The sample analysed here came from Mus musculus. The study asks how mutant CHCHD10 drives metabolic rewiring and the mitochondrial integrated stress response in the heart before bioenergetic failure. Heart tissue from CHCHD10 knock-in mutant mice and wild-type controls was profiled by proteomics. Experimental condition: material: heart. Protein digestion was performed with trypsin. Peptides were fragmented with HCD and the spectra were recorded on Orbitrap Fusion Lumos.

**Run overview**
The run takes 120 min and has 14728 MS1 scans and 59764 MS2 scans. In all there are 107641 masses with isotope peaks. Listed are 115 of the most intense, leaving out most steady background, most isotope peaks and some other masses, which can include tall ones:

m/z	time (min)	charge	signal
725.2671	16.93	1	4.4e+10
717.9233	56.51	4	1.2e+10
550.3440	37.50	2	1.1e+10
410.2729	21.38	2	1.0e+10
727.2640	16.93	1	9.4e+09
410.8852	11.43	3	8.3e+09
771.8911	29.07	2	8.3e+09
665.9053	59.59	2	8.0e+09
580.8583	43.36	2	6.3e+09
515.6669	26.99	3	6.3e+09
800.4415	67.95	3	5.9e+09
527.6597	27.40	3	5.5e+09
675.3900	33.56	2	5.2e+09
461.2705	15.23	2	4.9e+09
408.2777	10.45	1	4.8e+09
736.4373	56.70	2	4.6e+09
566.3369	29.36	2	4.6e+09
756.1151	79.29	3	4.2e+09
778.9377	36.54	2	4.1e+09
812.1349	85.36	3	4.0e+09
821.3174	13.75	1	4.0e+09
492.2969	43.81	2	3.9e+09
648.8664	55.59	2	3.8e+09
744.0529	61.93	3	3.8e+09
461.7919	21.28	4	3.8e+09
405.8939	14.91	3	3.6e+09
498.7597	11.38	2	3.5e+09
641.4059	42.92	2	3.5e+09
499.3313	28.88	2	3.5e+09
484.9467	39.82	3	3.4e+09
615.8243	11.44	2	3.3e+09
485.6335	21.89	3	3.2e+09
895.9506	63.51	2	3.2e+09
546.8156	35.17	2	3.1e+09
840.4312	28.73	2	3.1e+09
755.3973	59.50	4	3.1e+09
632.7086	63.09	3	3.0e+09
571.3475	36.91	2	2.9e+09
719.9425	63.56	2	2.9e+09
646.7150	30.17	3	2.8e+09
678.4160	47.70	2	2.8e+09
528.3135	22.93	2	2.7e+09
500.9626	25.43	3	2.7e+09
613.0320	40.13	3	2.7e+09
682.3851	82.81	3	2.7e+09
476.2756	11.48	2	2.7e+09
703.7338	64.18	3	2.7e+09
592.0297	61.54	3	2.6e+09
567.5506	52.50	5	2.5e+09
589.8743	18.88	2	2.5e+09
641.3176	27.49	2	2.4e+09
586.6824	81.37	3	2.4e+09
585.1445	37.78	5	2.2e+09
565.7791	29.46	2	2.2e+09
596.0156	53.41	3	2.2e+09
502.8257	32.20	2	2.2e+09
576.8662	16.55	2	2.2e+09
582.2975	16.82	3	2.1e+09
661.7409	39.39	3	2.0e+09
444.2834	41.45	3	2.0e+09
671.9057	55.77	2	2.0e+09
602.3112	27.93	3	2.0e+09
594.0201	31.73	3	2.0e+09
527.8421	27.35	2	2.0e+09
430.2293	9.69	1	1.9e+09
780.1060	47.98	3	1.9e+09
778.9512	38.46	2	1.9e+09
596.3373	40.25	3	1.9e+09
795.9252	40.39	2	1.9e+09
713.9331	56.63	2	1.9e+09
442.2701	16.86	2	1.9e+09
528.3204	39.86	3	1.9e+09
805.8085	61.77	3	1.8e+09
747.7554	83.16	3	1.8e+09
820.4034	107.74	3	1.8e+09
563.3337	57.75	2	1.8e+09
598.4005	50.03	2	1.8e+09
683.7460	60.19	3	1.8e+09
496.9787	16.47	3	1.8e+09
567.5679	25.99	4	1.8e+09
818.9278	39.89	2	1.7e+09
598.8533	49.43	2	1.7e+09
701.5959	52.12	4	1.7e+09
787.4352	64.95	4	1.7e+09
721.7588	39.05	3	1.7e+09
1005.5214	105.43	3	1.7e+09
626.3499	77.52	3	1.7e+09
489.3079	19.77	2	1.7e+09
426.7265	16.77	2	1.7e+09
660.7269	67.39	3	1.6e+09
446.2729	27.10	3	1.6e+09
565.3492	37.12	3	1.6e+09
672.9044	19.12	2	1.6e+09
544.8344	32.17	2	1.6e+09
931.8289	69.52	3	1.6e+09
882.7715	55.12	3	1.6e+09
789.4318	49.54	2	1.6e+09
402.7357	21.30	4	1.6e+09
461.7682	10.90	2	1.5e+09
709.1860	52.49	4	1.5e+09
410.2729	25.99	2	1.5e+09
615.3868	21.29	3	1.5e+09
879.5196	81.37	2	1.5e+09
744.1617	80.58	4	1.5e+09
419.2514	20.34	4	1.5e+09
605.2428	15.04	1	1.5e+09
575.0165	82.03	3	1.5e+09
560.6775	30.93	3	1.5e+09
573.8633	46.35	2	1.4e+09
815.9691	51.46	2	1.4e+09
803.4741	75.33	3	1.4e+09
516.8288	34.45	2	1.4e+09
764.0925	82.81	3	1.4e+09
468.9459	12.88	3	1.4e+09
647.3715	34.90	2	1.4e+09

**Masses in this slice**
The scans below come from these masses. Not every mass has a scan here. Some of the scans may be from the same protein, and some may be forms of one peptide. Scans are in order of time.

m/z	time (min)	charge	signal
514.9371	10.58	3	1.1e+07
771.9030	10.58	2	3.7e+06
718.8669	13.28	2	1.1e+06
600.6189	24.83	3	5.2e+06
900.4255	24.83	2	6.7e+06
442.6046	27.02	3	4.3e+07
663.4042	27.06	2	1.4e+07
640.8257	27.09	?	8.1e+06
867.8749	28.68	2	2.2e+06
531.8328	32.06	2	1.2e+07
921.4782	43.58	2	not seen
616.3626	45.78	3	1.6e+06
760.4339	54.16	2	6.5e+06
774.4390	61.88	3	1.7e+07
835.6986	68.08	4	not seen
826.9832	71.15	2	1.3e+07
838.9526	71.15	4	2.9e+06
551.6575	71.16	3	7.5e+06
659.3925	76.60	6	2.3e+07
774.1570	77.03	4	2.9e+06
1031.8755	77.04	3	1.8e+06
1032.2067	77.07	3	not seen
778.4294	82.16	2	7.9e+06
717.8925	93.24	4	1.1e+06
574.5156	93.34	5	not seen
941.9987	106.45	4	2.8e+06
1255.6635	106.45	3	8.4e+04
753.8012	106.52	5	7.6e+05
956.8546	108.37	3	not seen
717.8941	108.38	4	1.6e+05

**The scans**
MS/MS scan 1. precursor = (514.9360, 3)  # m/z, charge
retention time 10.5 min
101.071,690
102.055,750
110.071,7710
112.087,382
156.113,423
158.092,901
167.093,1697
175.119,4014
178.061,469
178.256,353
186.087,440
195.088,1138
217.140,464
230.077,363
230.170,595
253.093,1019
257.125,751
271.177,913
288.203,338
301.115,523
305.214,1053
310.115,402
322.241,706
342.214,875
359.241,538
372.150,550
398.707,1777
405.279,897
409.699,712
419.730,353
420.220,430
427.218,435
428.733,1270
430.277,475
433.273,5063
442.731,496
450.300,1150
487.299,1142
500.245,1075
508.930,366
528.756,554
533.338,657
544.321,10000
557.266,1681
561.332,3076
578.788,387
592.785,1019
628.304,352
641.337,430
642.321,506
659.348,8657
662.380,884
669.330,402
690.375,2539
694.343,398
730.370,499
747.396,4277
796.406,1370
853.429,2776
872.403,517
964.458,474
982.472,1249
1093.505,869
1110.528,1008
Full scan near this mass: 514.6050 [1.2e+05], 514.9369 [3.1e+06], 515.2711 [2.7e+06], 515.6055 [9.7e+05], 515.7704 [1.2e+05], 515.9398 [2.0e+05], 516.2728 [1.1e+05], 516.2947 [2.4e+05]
Assignments:
101.071 imm. Q
102.055 imm. E
110.071 imm. H
112.087 imm. R-NH3
158.092 y1-NH3
167.093 internal GH-CO
175.119 y1
186.087 internal GGA
195.088 internal GH
230.077 internal DGG
253.093 internal HD
257.125 internal GGAA
271.177 y2-NH3
288.203 y2
301.115 internal DGGA
305.214 whole tag
310.115 internal GHD
342.214 y3-NH3
359.241 y3
398.707 y8^2
405.279 a1
427.218 y9^2
430.277 y4
433.273 b1
442.731 b5^2
487.299 y5
500.245 b6^2
508.930 parent-H2O^3
528.756 b7^2
533.338 a2
544.321 y6
557.266 b8^2
561.332 b2
592.785 b9^2
628.304 b10^2
641.337 y7-H2O
642.321 y7-NH3
659.348 y7
662.380 a3
690.375 b3
730.370 b4-NH3
747.396 b4
796.406 y8
853.429 y9
964.458 y10-H2O
982.472 y10
1093.505 y11-NH3
1110.528 y11
Candidate peptides:
1) (+304.21)-QQEGHDGGAALR [99%]
Protein: Leiomodin-2 (Lmod2, Q3UHZ5)

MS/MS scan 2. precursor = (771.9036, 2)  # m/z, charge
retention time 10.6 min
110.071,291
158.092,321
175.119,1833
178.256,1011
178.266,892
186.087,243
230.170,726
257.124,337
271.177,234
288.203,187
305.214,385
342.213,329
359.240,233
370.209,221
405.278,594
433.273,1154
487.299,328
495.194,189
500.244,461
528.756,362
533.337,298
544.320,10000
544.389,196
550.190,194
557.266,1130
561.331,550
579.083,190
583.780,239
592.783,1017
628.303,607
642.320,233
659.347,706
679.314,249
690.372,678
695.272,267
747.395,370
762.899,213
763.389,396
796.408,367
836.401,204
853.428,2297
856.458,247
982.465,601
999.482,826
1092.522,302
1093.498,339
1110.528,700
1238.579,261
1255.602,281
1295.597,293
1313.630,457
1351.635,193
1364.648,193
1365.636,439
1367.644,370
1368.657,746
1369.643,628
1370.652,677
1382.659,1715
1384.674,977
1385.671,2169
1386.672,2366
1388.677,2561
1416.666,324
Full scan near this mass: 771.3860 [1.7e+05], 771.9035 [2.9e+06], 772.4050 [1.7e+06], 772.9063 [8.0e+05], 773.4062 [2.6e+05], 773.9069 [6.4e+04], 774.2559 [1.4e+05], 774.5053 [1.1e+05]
Same neutral mass as scan 1, in a different charge state and at about the same time. Recurring here: scan 1's y3, y5, y6, y7, y8, y9, y10 and y11.
Assignments:
110.071 imm. H
158.092 y1-NH3
175.119 y1
186.087 internal GGA
257.124 internal GGAA
271.177 y2-NH3
288.203 y2
305.214 whole tag
342.213 y3-NH3
359.240 y3
405.278 a1
433.273 b1
487.299 y5
500.244 b6^2
528.756 b7^2
533.337 a2
544.320 y6
557.266 b8^2
561.331 b2
583.780 b9-H2O^2
592.783 b9^2
628.303 b10^2
642.320 y7-NH3
659.347 y7
690.372 b3
747.395 b4
762.899 parent-H2O^2
763.389 parent-NH3^2
796.408 y8
836.401 y9-NH3
853.428 y9
982.465 y10
999.482 b6
1092.522 y11-H2O
1093.498 y11-NH3
1110.528 y11
1238.579 b10-NH3
1255.602 b10
Candidate peptides:
1) (+304.21)-QQEGHDGGAALR [99%]
Protein: Leiomodin-2 (Lmod2, Q3UHZ5)

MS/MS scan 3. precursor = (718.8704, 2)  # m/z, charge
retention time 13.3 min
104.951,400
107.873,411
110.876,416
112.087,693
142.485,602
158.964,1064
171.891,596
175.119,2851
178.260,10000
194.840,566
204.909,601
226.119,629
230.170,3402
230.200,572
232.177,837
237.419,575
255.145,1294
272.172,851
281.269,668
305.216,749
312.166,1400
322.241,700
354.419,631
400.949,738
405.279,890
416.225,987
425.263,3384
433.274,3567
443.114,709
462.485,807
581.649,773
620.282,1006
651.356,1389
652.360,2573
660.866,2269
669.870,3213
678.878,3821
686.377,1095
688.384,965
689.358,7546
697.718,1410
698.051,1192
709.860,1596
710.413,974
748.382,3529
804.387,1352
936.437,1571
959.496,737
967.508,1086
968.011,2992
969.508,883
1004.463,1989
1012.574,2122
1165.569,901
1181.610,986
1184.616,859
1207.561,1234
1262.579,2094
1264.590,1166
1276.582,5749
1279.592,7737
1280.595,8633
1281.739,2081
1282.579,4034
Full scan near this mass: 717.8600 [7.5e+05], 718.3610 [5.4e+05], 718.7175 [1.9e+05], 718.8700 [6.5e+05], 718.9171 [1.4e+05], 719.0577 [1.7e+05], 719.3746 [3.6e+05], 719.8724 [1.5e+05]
Assignments:
112.087 imm. R-NH3
175.119 y1
255.145 y2-NH3
272.172 y2
305.216 whole tag
312.166 y3-NH3
405.279 a1
416.225 y4
433.274 b1
689.358 y7
709.860 parent-H2O^2
748.382 b4
804.387 y8
1004.463 y10
1165.569 b9
Candidate peptides:
1) (+304.21)-QAEDVSSSGPR [99%]
Protein: FK506-binding protein 15 (Fkbp15, Q6P9Q6)

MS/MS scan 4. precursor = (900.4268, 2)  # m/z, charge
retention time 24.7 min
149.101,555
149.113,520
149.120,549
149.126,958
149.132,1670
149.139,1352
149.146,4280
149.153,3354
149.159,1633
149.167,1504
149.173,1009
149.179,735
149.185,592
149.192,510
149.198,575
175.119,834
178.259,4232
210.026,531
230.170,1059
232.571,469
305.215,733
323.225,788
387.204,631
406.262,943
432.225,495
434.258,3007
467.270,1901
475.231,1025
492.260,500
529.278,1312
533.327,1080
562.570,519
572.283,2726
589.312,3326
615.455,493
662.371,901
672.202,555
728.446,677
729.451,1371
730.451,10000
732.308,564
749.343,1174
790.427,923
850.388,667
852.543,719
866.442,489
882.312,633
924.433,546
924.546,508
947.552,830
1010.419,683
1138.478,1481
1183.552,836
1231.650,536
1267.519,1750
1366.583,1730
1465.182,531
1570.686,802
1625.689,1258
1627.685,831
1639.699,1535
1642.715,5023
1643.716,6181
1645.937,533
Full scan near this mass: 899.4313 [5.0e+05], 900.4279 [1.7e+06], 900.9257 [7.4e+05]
Assignments:
175.119 y1
305.215 whole tag
406.262 a1
434.258 b1
475.231 y4-NH3
492.260 y4
533.327 b2
572.283 y5-NH3
589.312 y5
662.371 b3
732.308 y6-NH3
749.343 y6
790.427 b4
850.388 y7
1010.419 y8
1138.478 y9
1267.519 y10
1366.583 y11
Candidate peptides:
1) (+304.21)-EVEQC(+57.02)TC(+57.02)PPGYR [99%]
Protein: Basement membrane-specific heparan sulfate proteoglycan core protein (Hspg2, Q05793)

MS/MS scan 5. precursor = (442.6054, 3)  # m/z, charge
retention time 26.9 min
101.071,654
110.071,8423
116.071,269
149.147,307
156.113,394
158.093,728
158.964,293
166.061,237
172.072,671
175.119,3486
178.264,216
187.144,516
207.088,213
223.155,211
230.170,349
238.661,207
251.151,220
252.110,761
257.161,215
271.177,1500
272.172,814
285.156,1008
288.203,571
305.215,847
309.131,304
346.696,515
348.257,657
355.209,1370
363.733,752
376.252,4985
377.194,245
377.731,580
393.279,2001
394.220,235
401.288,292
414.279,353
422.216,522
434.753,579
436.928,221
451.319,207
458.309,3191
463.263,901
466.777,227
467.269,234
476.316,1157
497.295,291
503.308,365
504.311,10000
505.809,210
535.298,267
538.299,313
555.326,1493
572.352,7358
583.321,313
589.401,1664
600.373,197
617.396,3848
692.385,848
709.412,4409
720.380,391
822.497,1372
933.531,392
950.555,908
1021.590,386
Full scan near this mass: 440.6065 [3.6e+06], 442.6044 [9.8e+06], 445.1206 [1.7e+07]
Assignments:
101.071 imm. Q
110.071 imm. H
158.093 y1-NH3
172.072 internal NG
175.119 y1
223.155 internal IH-CO
251.151 internal IH
252.110 internal HN
271.177 y2-NH3
285.156 internal NGI
288.203 y2
305.215 whole tag
309.131 internal HNG
346.696 y6-NH3^2
348.257 a1
355.209 y6^2
376.252 b1
377.731 b4^2
401.288 y3
422.216 internal IHNG
434.753 b5^2
436.928 parent-NH3^3
458.309 y4
463.263 b6^2
467.269 y8-NH3^2
476.316 a2
504.311 b2
555.326 y5-NH3
572.352 y5
589.401 a3
600.373 b3-NH3
617.396 b3
692.385 y6-NH3
709.412 y6
822.497 y7
933.531 y8-NH3
950.555 y8
Candidate peptides:
1) (+304.21)-AQIHNGILR [99%]
Protein: Basement membrane-specific heparan sulfate proteoglycan core protein (Hspg2, Q05793)

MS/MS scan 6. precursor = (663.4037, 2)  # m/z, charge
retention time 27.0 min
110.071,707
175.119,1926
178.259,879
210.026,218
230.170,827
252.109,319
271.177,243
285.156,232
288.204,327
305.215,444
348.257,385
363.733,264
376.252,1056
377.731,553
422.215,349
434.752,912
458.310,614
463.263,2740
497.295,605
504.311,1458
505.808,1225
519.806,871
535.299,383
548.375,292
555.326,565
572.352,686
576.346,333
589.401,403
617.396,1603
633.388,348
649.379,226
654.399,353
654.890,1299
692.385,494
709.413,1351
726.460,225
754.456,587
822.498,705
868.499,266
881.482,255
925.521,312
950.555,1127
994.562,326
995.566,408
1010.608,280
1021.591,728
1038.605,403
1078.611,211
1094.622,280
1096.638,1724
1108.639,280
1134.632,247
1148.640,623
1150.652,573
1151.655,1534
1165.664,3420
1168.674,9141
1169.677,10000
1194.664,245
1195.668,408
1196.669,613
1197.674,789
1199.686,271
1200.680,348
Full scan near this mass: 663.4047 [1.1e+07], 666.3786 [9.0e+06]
The same neutral mass as scan 5, at another charge and at about the same time. Recurring here: scan 5's b6^2, y1, y2, y4, y5, y6, y7 and y8.
Assignments:
110.071 imm. H
175.119 y1
271.177 y2-NH3
285.156 internal NGI
288.204 y2
305.215 whole tag
348.257 a1
376.252 b1
377.731 b4^2
422.215 internal IHNG
434.752 b5^2
458.310 y4
463.263 b6^2
504.311 b2
519.806 b7^2
555.326 y5-NH3
572.352 y5
576.346 b8^2
589.401 a3
617.396 b3
654.399 parent-H2O^2
654.890 parent-NH3^2
692.385 y6-NH3
709.413 y6
726.460 a4
754.456 b4
822.498 y7
868.499 b5
925.521 b6
950.555 y8
1010.608 a7
1038.605 b7
Candidate peptides:
1) (+304.21)-AQIHNGILR [99%]
Protein: Basement membrane-specific heparan sulfate proteoglycan core protein (Hspg2, Q05793)

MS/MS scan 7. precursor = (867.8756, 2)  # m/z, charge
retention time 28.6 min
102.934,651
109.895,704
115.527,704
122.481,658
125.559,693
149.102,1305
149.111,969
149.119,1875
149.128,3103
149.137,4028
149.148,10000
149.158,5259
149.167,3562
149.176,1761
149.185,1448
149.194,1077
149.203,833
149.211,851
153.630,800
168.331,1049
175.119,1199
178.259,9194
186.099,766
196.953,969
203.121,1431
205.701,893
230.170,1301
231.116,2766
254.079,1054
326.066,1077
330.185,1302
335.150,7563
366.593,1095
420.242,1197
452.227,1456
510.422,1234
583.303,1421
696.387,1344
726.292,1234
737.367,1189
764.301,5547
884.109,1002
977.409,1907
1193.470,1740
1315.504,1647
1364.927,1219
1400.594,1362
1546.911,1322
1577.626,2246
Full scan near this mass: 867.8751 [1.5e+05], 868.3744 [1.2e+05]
Assignments:
175.119 y1
335.150 y2
420.242 b1
583.303 b2
696.387 b3
764.301 y6
1315.504 y10
1400.594 b9
Candidate peptides:
1) (+304.21)-DYLC(+57.02)DGQEDC(+57.02)R [99%]
Protein: Basement membrane-specific heparan sulfate proteoglycan core protein (Hspg2, Q05793)

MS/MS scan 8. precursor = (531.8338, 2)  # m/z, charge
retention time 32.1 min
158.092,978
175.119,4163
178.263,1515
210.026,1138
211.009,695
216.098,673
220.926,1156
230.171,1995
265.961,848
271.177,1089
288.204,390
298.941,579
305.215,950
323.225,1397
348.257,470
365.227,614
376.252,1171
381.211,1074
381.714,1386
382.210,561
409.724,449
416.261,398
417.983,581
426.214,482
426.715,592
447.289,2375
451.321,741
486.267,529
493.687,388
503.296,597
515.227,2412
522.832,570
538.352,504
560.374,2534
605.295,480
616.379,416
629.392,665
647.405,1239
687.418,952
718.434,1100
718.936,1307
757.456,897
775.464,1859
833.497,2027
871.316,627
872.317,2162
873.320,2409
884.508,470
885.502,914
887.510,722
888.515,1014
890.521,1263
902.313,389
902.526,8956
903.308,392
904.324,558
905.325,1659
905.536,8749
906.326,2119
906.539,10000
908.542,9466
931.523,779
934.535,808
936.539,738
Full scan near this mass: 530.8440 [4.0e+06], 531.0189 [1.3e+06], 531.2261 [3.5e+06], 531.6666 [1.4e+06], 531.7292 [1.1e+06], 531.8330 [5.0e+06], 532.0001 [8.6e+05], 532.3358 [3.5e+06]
Assignments:
158.092 y1-NH3
175.119 y1
271.177 y2-NH3
288.204 y2
305.215 whole tag
348.257 a1
376.252 b1
416.261 y3
447.289 b2
486.267 y4-NH3
503.296 y4
522.832 parent-H2O^2
560.374 b3
616.379 y5
629.392 b4-H2O
647.405 b4
687.418 y6
757.456 b5-H2O
775.464 b5
Candidate peptides:
1) (+304.21)-AAISQLR [99%]
Protein: Serine/threonine-protein kinase OSR1 (Oxsr1, Q6P9R2)

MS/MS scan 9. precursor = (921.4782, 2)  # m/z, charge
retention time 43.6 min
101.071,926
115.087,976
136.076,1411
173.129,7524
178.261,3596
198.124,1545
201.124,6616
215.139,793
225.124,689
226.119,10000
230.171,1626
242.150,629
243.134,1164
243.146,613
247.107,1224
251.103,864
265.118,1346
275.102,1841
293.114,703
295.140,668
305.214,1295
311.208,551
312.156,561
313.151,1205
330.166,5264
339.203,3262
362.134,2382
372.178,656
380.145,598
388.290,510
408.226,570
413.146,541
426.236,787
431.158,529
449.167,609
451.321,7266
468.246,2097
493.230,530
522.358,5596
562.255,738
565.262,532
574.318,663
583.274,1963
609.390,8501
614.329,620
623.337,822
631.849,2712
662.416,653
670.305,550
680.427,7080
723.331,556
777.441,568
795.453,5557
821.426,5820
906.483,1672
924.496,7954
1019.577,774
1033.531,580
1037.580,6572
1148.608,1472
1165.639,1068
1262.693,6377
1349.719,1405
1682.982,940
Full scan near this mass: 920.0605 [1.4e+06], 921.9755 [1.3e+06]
Assignments:
101.071 imm. Q
136.076 imm. Y
173.129 a2
198.124 internal PQ-CO
201.124 b2
215.139 internal IE-CO
225.124 internal IE-H2O
226.119 internal PQ
242.150 internal QL
243.134 internal IE
251.103 internal YS
265.118 internal EY-CO
275.102 internal EY-H2O
293.114 internal EY
295.140 internal SPQ-H2O
305.214 whole tag
312.156 b3-H2O
313.151 internal SPQ
330.166 b3
339.203 internal PQL
362.134 internal EYS-H2O
380.145 internal EYS
426.236 internal SPQL
451.321 y1
468.246 internal PQLE
493.230 b4
522.358 y2
562.255 b5-H2O
574.318 y8-H2O^2
583.274 internal PQLED
609.390 y3
623.337 y9-NH3^2
631.849 y9^2
662.416 y4-H2O
680.427 y4
777.441 y5-H2O
795.453 y5
821.426 y12^2
906.483 y6-H2O
924.496 y6
1019.577 y7-H2O
1037.580 y7
1148.608 y8-NH3
1165.639 y8
1262.693 y9
1349.719 y10
Candidate peptides:
1) SIEYSPQLEDASAK(+304.21) [99%]
Protein: Basement membrane-specific heparan sulfate proteoglycan core protein (Hspg2, Q05793)

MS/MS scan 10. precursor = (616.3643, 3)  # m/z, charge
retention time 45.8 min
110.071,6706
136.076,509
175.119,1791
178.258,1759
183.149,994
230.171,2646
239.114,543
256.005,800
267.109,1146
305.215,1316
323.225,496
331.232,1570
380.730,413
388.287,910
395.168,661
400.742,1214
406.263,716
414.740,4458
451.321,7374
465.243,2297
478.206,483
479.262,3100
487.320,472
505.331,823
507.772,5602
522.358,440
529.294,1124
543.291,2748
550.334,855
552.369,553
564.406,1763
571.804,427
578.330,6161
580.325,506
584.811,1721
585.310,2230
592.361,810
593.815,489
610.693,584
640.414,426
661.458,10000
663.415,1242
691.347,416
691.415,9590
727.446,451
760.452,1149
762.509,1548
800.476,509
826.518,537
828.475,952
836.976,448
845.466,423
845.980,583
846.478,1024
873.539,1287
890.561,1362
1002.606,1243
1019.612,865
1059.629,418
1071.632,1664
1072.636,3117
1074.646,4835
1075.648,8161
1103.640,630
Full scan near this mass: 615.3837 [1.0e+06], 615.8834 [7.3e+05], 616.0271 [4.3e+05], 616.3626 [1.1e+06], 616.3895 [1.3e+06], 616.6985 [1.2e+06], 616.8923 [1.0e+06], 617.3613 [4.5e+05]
Assignments:
110.071 imm. H
239.114 internal HE-CO
267.109 internal HE
305.215 whole tag
331.232 y3^2
395.168 internal HEGA
414.740 b4^2
451.321 y1
465.243 b1
479.262 b5^2
507.772 b6^2
543.291 b7^2
550.334 a2
564.406 y2
578.330 b2
584.811 b8-H2O^2
585.310 b8-H2O^2 iso1
593.815 b8^2
610.693 parent-NH3^3
661.458 y3
663.415 a3
691.415 b3
762.509 y4
800.476 a4
828.475 b4
873.539 y6-NH3
890.561 y6
1019.612 y7
Candidate peptides:
1) (+304.21)-C(+57.02)LIHEGATPIK(+304.21) [99%]
Protein: a variant or close relative of Basement membrane-specific heparan sulfate proteoglycan core protein (Hspg2, Q05793)
Another precursor seems to contribute: (+304.21)-TVSPALIAR, 2+, precursor 616.39. Ions: y1 175.119, b2 505.331, b3 592.361, y6 640.414, y7 727.446, b5 760.452, y8 826.518

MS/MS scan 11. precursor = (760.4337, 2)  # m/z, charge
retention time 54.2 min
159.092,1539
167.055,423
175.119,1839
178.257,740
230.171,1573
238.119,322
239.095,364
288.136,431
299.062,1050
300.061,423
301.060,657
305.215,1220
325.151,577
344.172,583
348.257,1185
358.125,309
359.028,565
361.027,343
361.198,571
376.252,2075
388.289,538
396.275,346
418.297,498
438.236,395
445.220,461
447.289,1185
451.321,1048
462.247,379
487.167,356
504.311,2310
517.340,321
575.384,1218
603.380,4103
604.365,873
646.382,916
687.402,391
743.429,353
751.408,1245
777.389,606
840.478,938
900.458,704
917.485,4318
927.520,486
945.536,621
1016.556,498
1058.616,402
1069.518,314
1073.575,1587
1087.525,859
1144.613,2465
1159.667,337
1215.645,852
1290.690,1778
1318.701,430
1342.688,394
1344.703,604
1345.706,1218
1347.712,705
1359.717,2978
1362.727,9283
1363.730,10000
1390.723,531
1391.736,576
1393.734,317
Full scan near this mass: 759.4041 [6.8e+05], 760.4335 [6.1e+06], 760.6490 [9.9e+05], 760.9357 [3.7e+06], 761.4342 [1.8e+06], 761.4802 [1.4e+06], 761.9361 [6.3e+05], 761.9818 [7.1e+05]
Assignments:
159.092 imm. W
175.119 y1
305.215 whole tag
344.172 y2-NH3
348.257 a1
361.198 y2
376.252 b1
445.220 y3-NH3
447.289 b2
462.247 y3
504.311 b3
575.384 a4
603.380 b4
900.458 y8-NH3
917.485 y8
927.520 b8-H2O
945.536 b8
1016.556 y9
1058.616 b9
1073.575 y10
1144.613 y11
1159.667 b10
Candidate peptides:
1) (+304.21)-AAGVPSASITWR [99%]
Protein: Basement membrane-specific heparan sulfate proteoglycan core protein (Hspg2, Q05793)

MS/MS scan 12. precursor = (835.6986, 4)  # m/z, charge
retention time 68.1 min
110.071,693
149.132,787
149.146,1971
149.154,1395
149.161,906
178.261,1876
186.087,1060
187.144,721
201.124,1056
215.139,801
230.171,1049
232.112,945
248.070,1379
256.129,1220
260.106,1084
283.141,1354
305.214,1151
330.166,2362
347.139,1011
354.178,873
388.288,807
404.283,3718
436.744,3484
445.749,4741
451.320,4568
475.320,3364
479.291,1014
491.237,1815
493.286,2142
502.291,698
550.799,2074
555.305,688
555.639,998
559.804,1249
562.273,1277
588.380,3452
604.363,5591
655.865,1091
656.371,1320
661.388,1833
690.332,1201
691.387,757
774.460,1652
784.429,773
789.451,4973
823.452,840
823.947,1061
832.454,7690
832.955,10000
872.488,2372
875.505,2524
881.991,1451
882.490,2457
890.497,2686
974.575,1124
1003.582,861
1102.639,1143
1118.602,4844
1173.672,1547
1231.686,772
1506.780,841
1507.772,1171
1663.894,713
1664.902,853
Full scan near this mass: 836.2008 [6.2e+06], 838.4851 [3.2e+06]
Assignments:
110.071 imm. H
186.087 internal GQ
187.144 internal TL-CO
201.124 internal LS
215.139 internal TL
232.112 internal C(+57.02)V-CO
248.070 internal SC(+57.02)
260.106 internal C(+57.02)V
283.141 internal PGQ
305.214 whole tag
330.166 internal TLD
347.139 internal SC(+57.02)V
354.178 internal PGQA
404.283 b1
451.320 y1
475.320 b2
491.237 internal PGQAH
555.305 y12^3
555.639 y12^3 iso1
562.273 internal PGQAHA
588.380 y2
604.363 b3
655.865 y8^2
656.371 y8^2 iso1
661.388 b4
691.387 y9^2
774.460 y3
789.451 b5
823.452 y12-H2O^2
823.947 y12-NH3^2
832.454 y12^2
832.955 y12^2 iso1
872.488 b6-H2O
875.505 y4
881.991 y13^2
882.490 y13^2 iso1
890.497 b6
974.575 y5
1003.582 b7
1102.639 y6
1118.602 b8
1173.672 y7
1231.686 b9
1663.894 y12
1664.902 y12 iso1
Candidate peptides:
1) (+304.21)-VAEGQTLDLSC(+57.02)VVPGQAHAQVTWHK(+304.21) [99%]
Protein: Basement membrane-specific heparan sulfate proteoglycan core protein (Hspg2, Q05793)

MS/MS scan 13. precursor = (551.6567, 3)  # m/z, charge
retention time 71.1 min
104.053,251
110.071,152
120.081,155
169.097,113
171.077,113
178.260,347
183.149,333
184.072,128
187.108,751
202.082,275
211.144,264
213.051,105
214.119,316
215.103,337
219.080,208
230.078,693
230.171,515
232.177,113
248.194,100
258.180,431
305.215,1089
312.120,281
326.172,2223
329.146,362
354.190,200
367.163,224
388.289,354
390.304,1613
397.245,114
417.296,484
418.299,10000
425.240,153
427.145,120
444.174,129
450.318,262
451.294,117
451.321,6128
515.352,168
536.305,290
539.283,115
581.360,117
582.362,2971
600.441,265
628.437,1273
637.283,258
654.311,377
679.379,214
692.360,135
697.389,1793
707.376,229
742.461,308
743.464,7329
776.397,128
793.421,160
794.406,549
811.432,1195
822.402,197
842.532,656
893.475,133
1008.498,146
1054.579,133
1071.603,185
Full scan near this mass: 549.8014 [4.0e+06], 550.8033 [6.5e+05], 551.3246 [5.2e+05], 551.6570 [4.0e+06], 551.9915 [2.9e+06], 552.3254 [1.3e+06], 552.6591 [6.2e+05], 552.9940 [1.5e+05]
Assignments:
104.053 imm. M
183.149 internal PL-CO
187.108 internal DV-CO
202.082 internal ND-CO
211.144 internal PL
214.119 internal VN
215.103 internal DV
230.078 internal ND
305.215 whole tag
326.172 internal PLD
329.146 internal DVN
390.304 a1
418.299 b1
425.240 internal PLDV
444.174 internal DVND
451.321 y1
515.352 b2
539.283 internal PLDVN
582.362 y2
600.441 a3
628.437 b3
654.311 internal PLDVND
679.379 y3-H2O
697.389 y3
743.464 b4
793.421 y4-H2O
794.406 y4-NH3
811.432 y4
842.532 b5
893.475 y5-NH3
1008.498 y6-NH3
1054.579 b7-NH3
1071.603 b7
Candidate peptides:
1) (+304.21)-IPLDVNDMK(+304.21) [99%]
Protein: Cysteine desulfurase (Nfs1, Q9Z1J3)

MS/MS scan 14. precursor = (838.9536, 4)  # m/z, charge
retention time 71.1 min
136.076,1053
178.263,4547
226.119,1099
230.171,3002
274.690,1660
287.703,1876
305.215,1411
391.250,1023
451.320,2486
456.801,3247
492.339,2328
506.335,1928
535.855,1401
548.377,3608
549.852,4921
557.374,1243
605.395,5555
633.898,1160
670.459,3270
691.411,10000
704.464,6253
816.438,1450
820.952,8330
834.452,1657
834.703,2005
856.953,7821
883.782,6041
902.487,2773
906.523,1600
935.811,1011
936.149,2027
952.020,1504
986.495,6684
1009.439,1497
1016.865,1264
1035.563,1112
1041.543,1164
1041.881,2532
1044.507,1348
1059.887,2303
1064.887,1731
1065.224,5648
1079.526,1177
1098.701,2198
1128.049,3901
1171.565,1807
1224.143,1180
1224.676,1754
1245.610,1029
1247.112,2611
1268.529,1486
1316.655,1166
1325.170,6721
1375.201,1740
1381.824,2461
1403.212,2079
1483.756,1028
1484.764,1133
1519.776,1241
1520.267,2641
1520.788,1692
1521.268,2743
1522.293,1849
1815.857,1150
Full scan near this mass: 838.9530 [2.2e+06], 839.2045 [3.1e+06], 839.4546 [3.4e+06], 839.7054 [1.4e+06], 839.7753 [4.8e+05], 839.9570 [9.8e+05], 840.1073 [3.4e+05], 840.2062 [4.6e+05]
Assignments:
136.076 imm. Y
226.119 internal PQ
274.690 y2^2
287.703 b2^2
305.215 whole tag
451.320 y1
456.801 b5^2
506.335 b6^2
548.377 y2
549.852 b7^2
557.374 b2-NH3
605.395 y3
633.898 b9^2
670.459 b3-NH3
691.411 b10^2
704.464 y4
816.438 b19^3
820.952 b13^2
834.452 parent-H2O^4
834.703 parent-NH3^4
856.953 y12^2
883.782 b21^3
902.487 b14^2
906.523 y6
935.811 b23^3
936.149 b23^3 iso1
952.020 b15^2
986.495 y15^2
1035.563 y7
1079.526 y17^2
1098.701 b7
1128.049 y18^2
1171.565 y19^2
1224.143 b19^2
1316.655 b21-NH3^2
1325.170 b21^2
1381.824 b10
1403.212 b23^2
Candidate peptides:
1) (+304.21)-LRLPQVSPADSGDYVC(+57.02)RVESDVGPK(+304.21) [99%]
Protein: a variant or close relative of Basement membrane-specific heparan sulfate proteoglycan core protein (Hspg2, Q05793)

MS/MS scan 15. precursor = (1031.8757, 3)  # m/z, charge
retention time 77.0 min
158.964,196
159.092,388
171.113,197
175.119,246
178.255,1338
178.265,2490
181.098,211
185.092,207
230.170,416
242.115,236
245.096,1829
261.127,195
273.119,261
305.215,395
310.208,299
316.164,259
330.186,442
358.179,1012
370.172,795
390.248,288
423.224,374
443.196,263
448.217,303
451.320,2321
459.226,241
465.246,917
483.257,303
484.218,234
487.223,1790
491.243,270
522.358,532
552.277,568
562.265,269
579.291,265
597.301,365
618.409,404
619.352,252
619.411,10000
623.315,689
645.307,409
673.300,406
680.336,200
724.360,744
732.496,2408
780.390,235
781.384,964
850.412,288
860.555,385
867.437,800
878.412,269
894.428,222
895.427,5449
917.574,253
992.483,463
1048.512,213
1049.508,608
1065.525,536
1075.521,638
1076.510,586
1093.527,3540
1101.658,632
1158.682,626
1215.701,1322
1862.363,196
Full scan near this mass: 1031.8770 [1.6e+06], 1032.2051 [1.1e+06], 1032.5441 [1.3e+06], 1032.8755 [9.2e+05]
Assignments:
159.092 imm. W
171.113 internal IG
185.092 internal PS
242.115 internal GPS
245.096 internal PM(+15.99)
261.127 internal M(+15.99)L
273.119 internal TGN
305.215 whole tag
310.208 y3^2
358.179 internal PM(+15.99)L
370.172 internal TGNP
443.196 internal PTPM(+15.99)
451.320 y1
459.226 internal TPM(+15.99)L
465.246 b1
483.257 internal PSGQL
487.223 internal PM(+15.99)LE
522.358 y2
552.277 b2
619.411 y3
623.315 b3
673.300 internal PM(+15.99)LEW
724.360 b4
732.496 y4
781.384 b5
860.555 y5
867.437 a6
895.427 b6
917.574 y6
992.483 b7
1075.521 b8-H2O
1076.510 b8-NH3
1093.527 b8
1101.658 y8
1158.682 y9
1215.701 y10
Candidate peptides:
1) (+304.21)-C(+57.02)SATGNPTPM(+15.99)LEWIGGPSGQLPAK(+304.21) [99%]
Protein: Basement membrane-specific heparan sulfate proteoglycan core protein (Hspg2, Q05793)

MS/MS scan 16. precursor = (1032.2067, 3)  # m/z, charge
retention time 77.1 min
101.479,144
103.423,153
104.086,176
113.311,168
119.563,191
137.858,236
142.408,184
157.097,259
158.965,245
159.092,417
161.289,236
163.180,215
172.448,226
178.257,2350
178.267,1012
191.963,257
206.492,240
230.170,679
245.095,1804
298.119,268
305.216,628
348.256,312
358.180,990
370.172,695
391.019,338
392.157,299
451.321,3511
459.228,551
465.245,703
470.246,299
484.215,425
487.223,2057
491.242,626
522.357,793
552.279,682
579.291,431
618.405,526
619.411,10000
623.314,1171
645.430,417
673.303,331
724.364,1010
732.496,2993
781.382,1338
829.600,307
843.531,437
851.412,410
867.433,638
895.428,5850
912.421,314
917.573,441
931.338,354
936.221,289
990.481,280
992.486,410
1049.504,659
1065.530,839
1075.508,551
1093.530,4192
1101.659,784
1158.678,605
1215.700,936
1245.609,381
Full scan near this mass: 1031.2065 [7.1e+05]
Assignments:
159.092 imm. W
245.095 internal PM(+15.99)
305.216 whole tag
358.180 internal PM(+15.99)L
370.172 internal TGNP
451.321 y1
459.228 internal TPM(+15.99)L
465.245 b1
487.223 internal PM(+15.99)LE
522.357 y2
552.279 b2
619.411 y3
623.314 b3
673.303 internal PM(+15.99)LEW
724.364 b4
732.496 y4
781.382 b5
843.531 y5-NH3
867.433 a6
895.428 b6
917.573 y6
992.486 b7
1065.530 a8
1075.508 b8-H2O
1093.530 b8
1101.659 y8
1158.678 y9
1215.700 y10
Candidate peptides:
1) (+304.21)-C(+57.02)SATGNPTPM(+15.99)LEWIGGPSGQLPAK(+304.21) at M+1 [65%]
2) (+304.21)-C(+57.02)SATGNPTPMLEW(+15.99)IGGPSGQLPAK(+304.21) at M+1 [25%]
3) (+304.21)-C(+57.02)SATGNPTP(+15.99)MLEWIGGPSGQLPAK(+304.21) at M+1 [5%]
Too few site-determining ions to place the modification firmly.
Protein: Basement membrane-specific heparan sulfate proteoglycan core protein (Hspg2, Q05793)

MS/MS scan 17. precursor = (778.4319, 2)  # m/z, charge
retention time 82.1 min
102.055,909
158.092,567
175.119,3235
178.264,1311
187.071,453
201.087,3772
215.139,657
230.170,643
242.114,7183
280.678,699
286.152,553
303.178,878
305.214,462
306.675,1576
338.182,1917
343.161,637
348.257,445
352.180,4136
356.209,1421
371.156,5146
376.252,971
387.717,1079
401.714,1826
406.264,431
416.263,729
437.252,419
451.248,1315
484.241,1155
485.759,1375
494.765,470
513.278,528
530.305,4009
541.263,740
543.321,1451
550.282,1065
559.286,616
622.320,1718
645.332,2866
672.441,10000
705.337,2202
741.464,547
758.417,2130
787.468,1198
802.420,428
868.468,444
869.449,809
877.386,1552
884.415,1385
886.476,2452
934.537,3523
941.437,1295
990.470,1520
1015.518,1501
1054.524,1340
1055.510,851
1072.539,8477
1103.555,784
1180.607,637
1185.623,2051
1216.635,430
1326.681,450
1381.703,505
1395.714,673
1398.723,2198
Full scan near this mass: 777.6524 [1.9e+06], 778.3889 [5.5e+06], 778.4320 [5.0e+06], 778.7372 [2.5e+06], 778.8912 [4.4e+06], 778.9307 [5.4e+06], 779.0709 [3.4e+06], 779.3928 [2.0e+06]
Assignments:
158.092 y1-NH3
175.119 y1
305.214 whole tag
348.257 a1
376.252 b1
622.320 b3
672.441 y6
787.468 y7
884.415 b5
934.537 y8
941.437 b6
1054.524 b7
1180.607 y10
Candidate peptides:
1) (+304.21)-AMDFN(+0.98)GILTIR [99%]
Protein: Basement membrane-specific heparan sulfate proteoglycan core protein (Hspg2, Q05793)

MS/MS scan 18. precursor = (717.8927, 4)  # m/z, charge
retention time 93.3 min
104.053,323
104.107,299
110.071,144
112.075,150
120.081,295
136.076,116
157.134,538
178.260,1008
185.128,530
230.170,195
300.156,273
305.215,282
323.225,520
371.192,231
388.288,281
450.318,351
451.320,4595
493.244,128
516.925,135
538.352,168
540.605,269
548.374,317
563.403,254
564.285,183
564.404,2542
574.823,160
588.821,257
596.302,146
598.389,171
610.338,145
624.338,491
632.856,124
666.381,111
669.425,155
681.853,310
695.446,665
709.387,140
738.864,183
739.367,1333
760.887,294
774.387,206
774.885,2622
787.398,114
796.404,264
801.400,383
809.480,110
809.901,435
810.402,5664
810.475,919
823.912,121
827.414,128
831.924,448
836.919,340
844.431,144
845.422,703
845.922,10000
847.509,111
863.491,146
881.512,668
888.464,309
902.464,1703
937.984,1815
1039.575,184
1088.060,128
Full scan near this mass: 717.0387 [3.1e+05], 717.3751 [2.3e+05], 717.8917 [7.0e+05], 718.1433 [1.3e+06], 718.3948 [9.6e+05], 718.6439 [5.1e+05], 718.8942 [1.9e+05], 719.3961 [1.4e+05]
Assignments:
104.053 imm. M
110.071 imm. H
120.081 imm. F
157.134 internal LA-CO
185.128 internal LA
300.156 internal IAD
305.215 whole tag
371.192 internal AIAD
451.320 y1
564.404 y2
588.821 b8^2
624.338 b9^2
681.853 b10^2
695.446 y3
739.367 b11^2
774.885 b12^2
801.400 b13-H2O^2
810.402 b13^2
810.475 y4
836.919 b14-H2O^2
845.922 b14^2
863.491 y5-H2O
881.512 y5
902.464 b15^2
937.984 b16^2
1039.575 b7
Candidate peptides:
1) (+304.21)-TFSLANTHADDAAAIAIADMLK(+304.21) [99%]
Protein: Leiomodin-2 (Lmod2, Q3UHZ5)

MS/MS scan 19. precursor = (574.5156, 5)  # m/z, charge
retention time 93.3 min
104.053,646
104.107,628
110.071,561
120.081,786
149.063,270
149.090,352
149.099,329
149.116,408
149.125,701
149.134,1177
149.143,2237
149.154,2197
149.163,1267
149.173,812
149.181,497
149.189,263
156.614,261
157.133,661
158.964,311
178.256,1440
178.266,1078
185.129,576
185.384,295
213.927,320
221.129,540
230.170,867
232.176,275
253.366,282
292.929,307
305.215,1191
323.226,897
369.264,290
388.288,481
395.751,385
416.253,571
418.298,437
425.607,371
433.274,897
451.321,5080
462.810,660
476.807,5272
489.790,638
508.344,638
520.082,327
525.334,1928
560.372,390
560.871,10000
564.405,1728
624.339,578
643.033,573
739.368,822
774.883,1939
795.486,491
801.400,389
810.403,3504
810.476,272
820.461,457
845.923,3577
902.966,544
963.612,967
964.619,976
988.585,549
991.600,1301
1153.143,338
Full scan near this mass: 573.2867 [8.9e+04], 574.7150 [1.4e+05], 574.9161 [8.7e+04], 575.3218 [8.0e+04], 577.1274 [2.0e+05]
The same neutral mass as scan 18, at another charge and at about the same time. The peaks in common include scan 18's b9^2, b11^2, b12^2, b13^2, b14^2, y1, y2 and y4.
Assignments:
104.053 imm. M
110.071 imm. H
120.081 imm. F
305.215 whole tag
451.321 y1
525.334 a2
564.405 y2
624.339 b9^2
739.368 b11^2
774.883 b12^2
801.400 b13-H2O^2
810.403 b13^2
810.476 y4
845.923 b14^2
Candidate peptides:
1) (+304.21)-TFSLANTHADDAAAIAIADMLK(+304.21) [90%]
Protein: Leiomodin-2 (Lmod2, Q3UHZ5)

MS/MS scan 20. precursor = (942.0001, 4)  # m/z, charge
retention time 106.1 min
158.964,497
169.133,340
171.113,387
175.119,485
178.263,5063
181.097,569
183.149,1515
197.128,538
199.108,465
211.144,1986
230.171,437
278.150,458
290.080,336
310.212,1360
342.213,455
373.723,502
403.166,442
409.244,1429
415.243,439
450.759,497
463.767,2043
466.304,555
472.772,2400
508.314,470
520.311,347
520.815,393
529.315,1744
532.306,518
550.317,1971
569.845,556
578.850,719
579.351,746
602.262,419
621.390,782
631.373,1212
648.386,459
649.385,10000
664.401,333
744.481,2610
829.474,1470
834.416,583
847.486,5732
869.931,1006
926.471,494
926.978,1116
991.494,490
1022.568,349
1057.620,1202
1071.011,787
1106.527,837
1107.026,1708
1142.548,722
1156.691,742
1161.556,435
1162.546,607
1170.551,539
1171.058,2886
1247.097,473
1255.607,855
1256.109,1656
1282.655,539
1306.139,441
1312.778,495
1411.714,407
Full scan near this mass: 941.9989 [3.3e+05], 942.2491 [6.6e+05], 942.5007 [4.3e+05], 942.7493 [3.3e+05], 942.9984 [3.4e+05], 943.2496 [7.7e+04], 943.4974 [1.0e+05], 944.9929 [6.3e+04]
Assignments:
169.133 internal VP-CO
171.113 internal GL
175.119 y1
181.097 internal PT-H2O
183.149 internal PL-CO
197.128 internal VP
199.108 internal PT
211.144 internal PL
290.080 internal C(+57.02)E
310.212 internal PLV
403.166 internal C(+57.02)EL
409.244 internal PTPL
466.304 internal PLVVG
508.314 internal PTPLV
532.306 b3-H2O
550.317 b3
621.390 a4
631.373 b4-H2O
649.385 b4
744.481 y3
829.474 b6-H2O
834.416 y10^2
847.486 b6
869.931 y11^2
926.471 y12^2
1022.568 y5
1057.620 b8
1071.011 y14^2
1106.527 y15^2
1107.026 y15^2 iso1
1156.691 b9
1161.556 y17-H2O^2
1170.551 y17^2
1247.097 y19-NH3^2
1255.607 y19^2
1256.109 y19^2 iso1
1282.655 y7
1312.778 b11
Candidate peptides:
1) (+304.21)-SGTVPTPLVVGLGAAC(+57.02)ELAQQEMEYDHK(+304.21)R [99%]
Protein: Cysteine desulfurase (Nfs1, Q9Z1J3)

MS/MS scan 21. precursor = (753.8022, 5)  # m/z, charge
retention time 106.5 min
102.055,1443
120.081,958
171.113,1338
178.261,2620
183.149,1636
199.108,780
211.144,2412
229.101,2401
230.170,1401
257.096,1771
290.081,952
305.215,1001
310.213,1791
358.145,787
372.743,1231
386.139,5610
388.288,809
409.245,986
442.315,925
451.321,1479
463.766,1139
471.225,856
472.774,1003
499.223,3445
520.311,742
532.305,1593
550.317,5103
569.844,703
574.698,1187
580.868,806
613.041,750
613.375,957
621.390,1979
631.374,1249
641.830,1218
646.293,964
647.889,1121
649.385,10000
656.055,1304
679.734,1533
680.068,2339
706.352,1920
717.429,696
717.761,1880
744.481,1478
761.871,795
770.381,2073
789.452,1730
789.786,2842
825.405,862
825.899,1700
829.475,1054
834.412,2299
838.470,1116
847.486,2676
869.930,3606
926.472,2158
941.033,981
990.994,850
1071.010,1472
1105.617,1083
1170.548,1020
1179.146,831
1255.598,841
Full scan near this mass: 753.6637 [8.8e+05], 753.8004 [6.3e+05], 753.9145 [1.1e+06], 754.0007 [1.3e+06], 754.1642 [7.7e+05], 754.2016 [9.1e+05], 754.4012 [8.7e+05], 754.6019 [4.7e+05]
The same neutral mass as scan 20, at another charge and at about the same time. Shared peaks include scan 20's b6, y3, y10^2, y11^2, y12^2, y14^2, y17^2 and y19^2.
Assignments:
102.055 imm. E
171.113 internal GL
183.149 internal PL-CO
199.108 internal PT
211.144 internal PL
290.081 internal C(+57.02)E
305.215 whole tag
310.213 internal PLV
372.743 y3^2
409.245 internal PTPL
532.305 b3-H2O
550.317 b3
621.390 a4
631.374 b4-H2O
641.830 y7^2
649.385 b4
706.352 y8^2
744.481 y3
761.871 y9-NH3^2
770.381 y9^2
825.405 y10-H2O^2
825.899 y10-NH3^2
829.475 b6-H2O
834.412 y10^2
847.486 b6
869.930 y11^2
926.472 y12^2
990.994 y13^2
1071.010 y14^2
1170.548 y17^2
1255.598 y19^2
Candidate peptides:
1) (+304.21)-SGTVPTPLVVGLGAAC(+57.02)ELAQQEMEYDHK(+304.21)R [99%]
Protein: Cysteine desulfurase (Nfs1, Q9Z1J3)

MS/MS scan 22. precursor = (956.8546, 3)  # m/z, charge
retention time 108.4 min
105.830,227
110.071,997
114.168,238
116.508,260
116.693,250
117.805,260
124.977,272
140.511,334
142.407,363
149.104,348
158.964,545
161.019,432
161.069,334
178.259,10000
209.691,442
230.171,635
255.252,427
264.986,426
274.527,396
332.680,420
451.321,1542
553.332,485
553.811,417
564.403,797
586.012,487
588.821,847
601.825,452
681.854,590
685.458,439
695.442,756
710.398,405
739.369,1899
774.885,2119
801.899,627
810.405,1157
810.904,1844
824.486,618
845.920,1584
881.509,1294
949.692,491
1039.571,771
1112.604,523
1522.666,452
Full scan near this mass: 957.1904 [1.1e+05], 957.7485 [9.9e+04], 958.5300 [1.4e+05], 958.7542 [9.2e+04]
Same neutral mass as scan 18, in a different charge state, but 15 min later. Recurring here: scan 18's b11^2, b12^2, b13^2, b14^2, y1, y2, y3 and y5.
Assignments:
110.071 imm. H
451.321 y1
553.332 b2
564.403 y2
588.821 b8^2
681.854 b10^2
695.442 y3
739.369 b11^2
774.885 b12^2
810.405 b13^2
810.904 b13^2 iso1
824.486 b5
845.920 b14^2
881.509 y5
1039.571 b7
Candidate peptides:
1) (+304.21)-TFSLANTHADDAAAIAIADMLK(+304.21) [99%]
Protein: Leiomodin-2 (Lmod2, Q3UHZ5)

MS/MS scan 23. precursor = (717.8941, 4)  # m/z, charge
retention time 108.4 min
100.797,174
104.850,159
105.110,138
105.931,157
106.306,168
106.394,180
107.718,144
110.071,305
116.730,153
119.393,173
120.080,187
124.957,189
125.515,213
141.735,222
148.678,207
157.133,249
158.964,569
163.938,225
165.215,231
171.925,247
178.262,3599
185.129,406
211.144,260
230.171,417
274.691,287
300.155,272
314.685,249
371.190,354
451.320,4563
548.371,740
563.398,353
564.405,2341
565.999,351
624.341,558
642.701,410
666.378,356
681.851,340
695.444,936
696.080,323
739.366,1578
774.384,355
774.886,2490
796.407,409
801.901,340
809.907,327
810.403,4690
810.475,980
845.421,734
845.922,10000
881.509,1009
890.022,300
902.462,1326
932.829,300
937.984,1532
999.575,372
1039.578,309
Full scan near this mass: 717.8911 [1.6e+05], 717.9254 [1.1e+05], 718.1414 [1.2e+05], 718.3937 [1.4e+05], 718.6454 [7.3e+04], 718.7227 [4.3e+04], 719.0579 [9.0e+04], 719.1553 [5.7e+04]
The same neutral mass as scan 22, in a different charge state and at about the same time. Recurring here: that scan's b11^2, b12^2, b13^2, b14^2, y1, y2, y3 and y5.
Assignments:
110.071 imm. H
120.080 imm. F
157.133 internal LA-CO
185.129 internal LA
300.155 internal IAD
371.190 internal AIAD
451.320 y1
564.405 y2
624.341 b9^2
681.851 b10^2
695.444 y3
739.366 b11^2
774.886 b12^2
810.403 b13^2
810.475 y4
845.922 b14^2
881.509 y5
902.462 b15^2
937.984 b16^2
1039.578 b7
Candidate peptides:
1) (+304.21)-TFSLANTHADDAAAIAIADMLK(+304.21) [99%]
Protein: Leiomodin-2 (Lmod2, Q3UHZ5)

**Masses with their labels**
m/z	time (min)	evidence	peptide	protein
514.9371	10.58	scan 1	(+304.21)-QQEGHDGGAALR	Lmod2
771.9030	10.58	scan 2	(+304.21)-QQEGHDGGAALR	Lmod2
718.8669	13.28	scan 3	(+304.21)-QAEDVSSSGPR	Fkbp15
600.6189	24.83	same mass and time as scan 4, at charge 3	(+304.21)-EVEQC(+57.02)TC(+57.02)PPGYR	Hspg2
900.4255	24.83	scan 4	(+304.21)-EVEQC(+57.02)TC(+57.02)PPGYR	Hspg2
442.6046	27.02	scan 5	(+304.21)-AQIHNGILR	Hspg2
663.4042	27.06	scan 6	(+304.21)-AQIHNGILR	Hspg2
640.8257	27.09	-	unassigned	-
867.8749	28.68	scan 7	(+304.21)-DYLC(+57.02)DGQEDC(+57.02)R	Hspg2
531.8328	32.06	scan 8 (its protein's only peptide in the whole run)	(+304.21)-AAISQLR	Oxsr1 (rests on one peptide)
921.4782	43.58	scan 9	SIEYSPQLEDASAK(+304.21)	Hspg2
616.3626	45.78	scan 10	(+304.21)-C(+57.02)LIHEGATPIK(+304.21)	a variant or close relative of Hspg2
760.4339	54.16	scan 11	(+304.21)-AAGVPSASITWR	Hspg2
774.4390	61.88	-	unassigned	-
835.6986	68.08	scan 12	(+304.21)-VAEGQTLDLSC(+57.02)VVPGQAHAQVTWHK(+304.21)	Hspg2
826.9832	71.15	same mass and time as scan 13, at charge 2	(+304.21)-IPLDVNDMK(+304.21)	Nfs1
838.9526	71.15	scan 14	(+304.21)-LRLPQVSPADSGDYVC(+57.02)RVESDVGPK(+304.21)	a variant or close relative of Hspg2
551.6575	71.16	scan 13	(+304.21)-IPLDVNDMK(+304.21)	Nfs1
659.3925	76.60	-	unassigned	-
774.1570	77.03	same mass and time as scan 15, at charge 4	(+304.21)-C(+57.02)SATGNPTPM(+15.99)LEWIGGPSGQLPAK(+304.21)	Hspg2
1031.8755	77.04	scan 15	(+304.21)-C(+57.02)SATGNPTPM(+15.99)LEWIGGPSGQLPAK(+304.21)	Hspg2
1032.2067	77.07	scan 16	(+304.21)-C(+57.02)SATGNPTPM(+15.99)LEWIGGPSGQLPAK(+304.21) at M+1 (site uncertain)	Hspg2
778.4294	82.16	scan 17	(+304.21)-AMDFN(+0.98)GILTIR	Hspg2
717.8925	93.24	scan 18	(+304.21)-TFSLANTHADDAAAIAIADMLK(+304.21)	Lmod2
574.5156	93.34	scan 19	(+304.21)-TFSLANTHADDAAAIAIADMLK(+304.21)	Lmod2
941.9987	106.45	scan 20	(+304.21)-SGTVPTPLVVGLGAAC(+57.02)ELAQQEMEYDHK(+304.21)R	Nfs1
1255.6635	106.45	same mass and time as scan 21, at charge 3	(+304.21)-SGTVPTPLVVGLGAAC(+57.02)ELAQQEMEYDHK(+304.21)R	Nfs1
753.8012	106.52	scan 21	(+304.21)-SGTVPTPLVVGLGAAC(+57.02)ELAQQEMEYDHK(+304.21)R	Nfs1
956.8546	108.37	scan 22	(+304.21)-TFSLANTHADDAAAIAIADMLK(+304.21)	Lmod2
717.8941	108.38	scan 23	(+304.21)-TFSLANTHADDAAAIAIADMLK(+304.21)	Lmod2

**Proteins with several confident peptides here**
- Scans 1, 2, 18, 19, 22 and 23: 2 peptides of Leiomodin-2 (Lmod2, Q3UHZ5). These scans cover residues 251-272 and 372-383 of its 550 residues.
- Scans 4, 5, 6, 7, 9, 10, 11, 12, 14, 15, 16 and 17: 10 peptides of Basement membrane-specific heparan sulfate proteoglycan core protein (Hspg2, Q05793) or of its close relatives.
- Scans 13, 20 and 21: 2 peptides of Cysteine desulfurase (Nfs1, Q9Z1J3). These scans cover residues 242-250 and 295-323 of its 459 residues.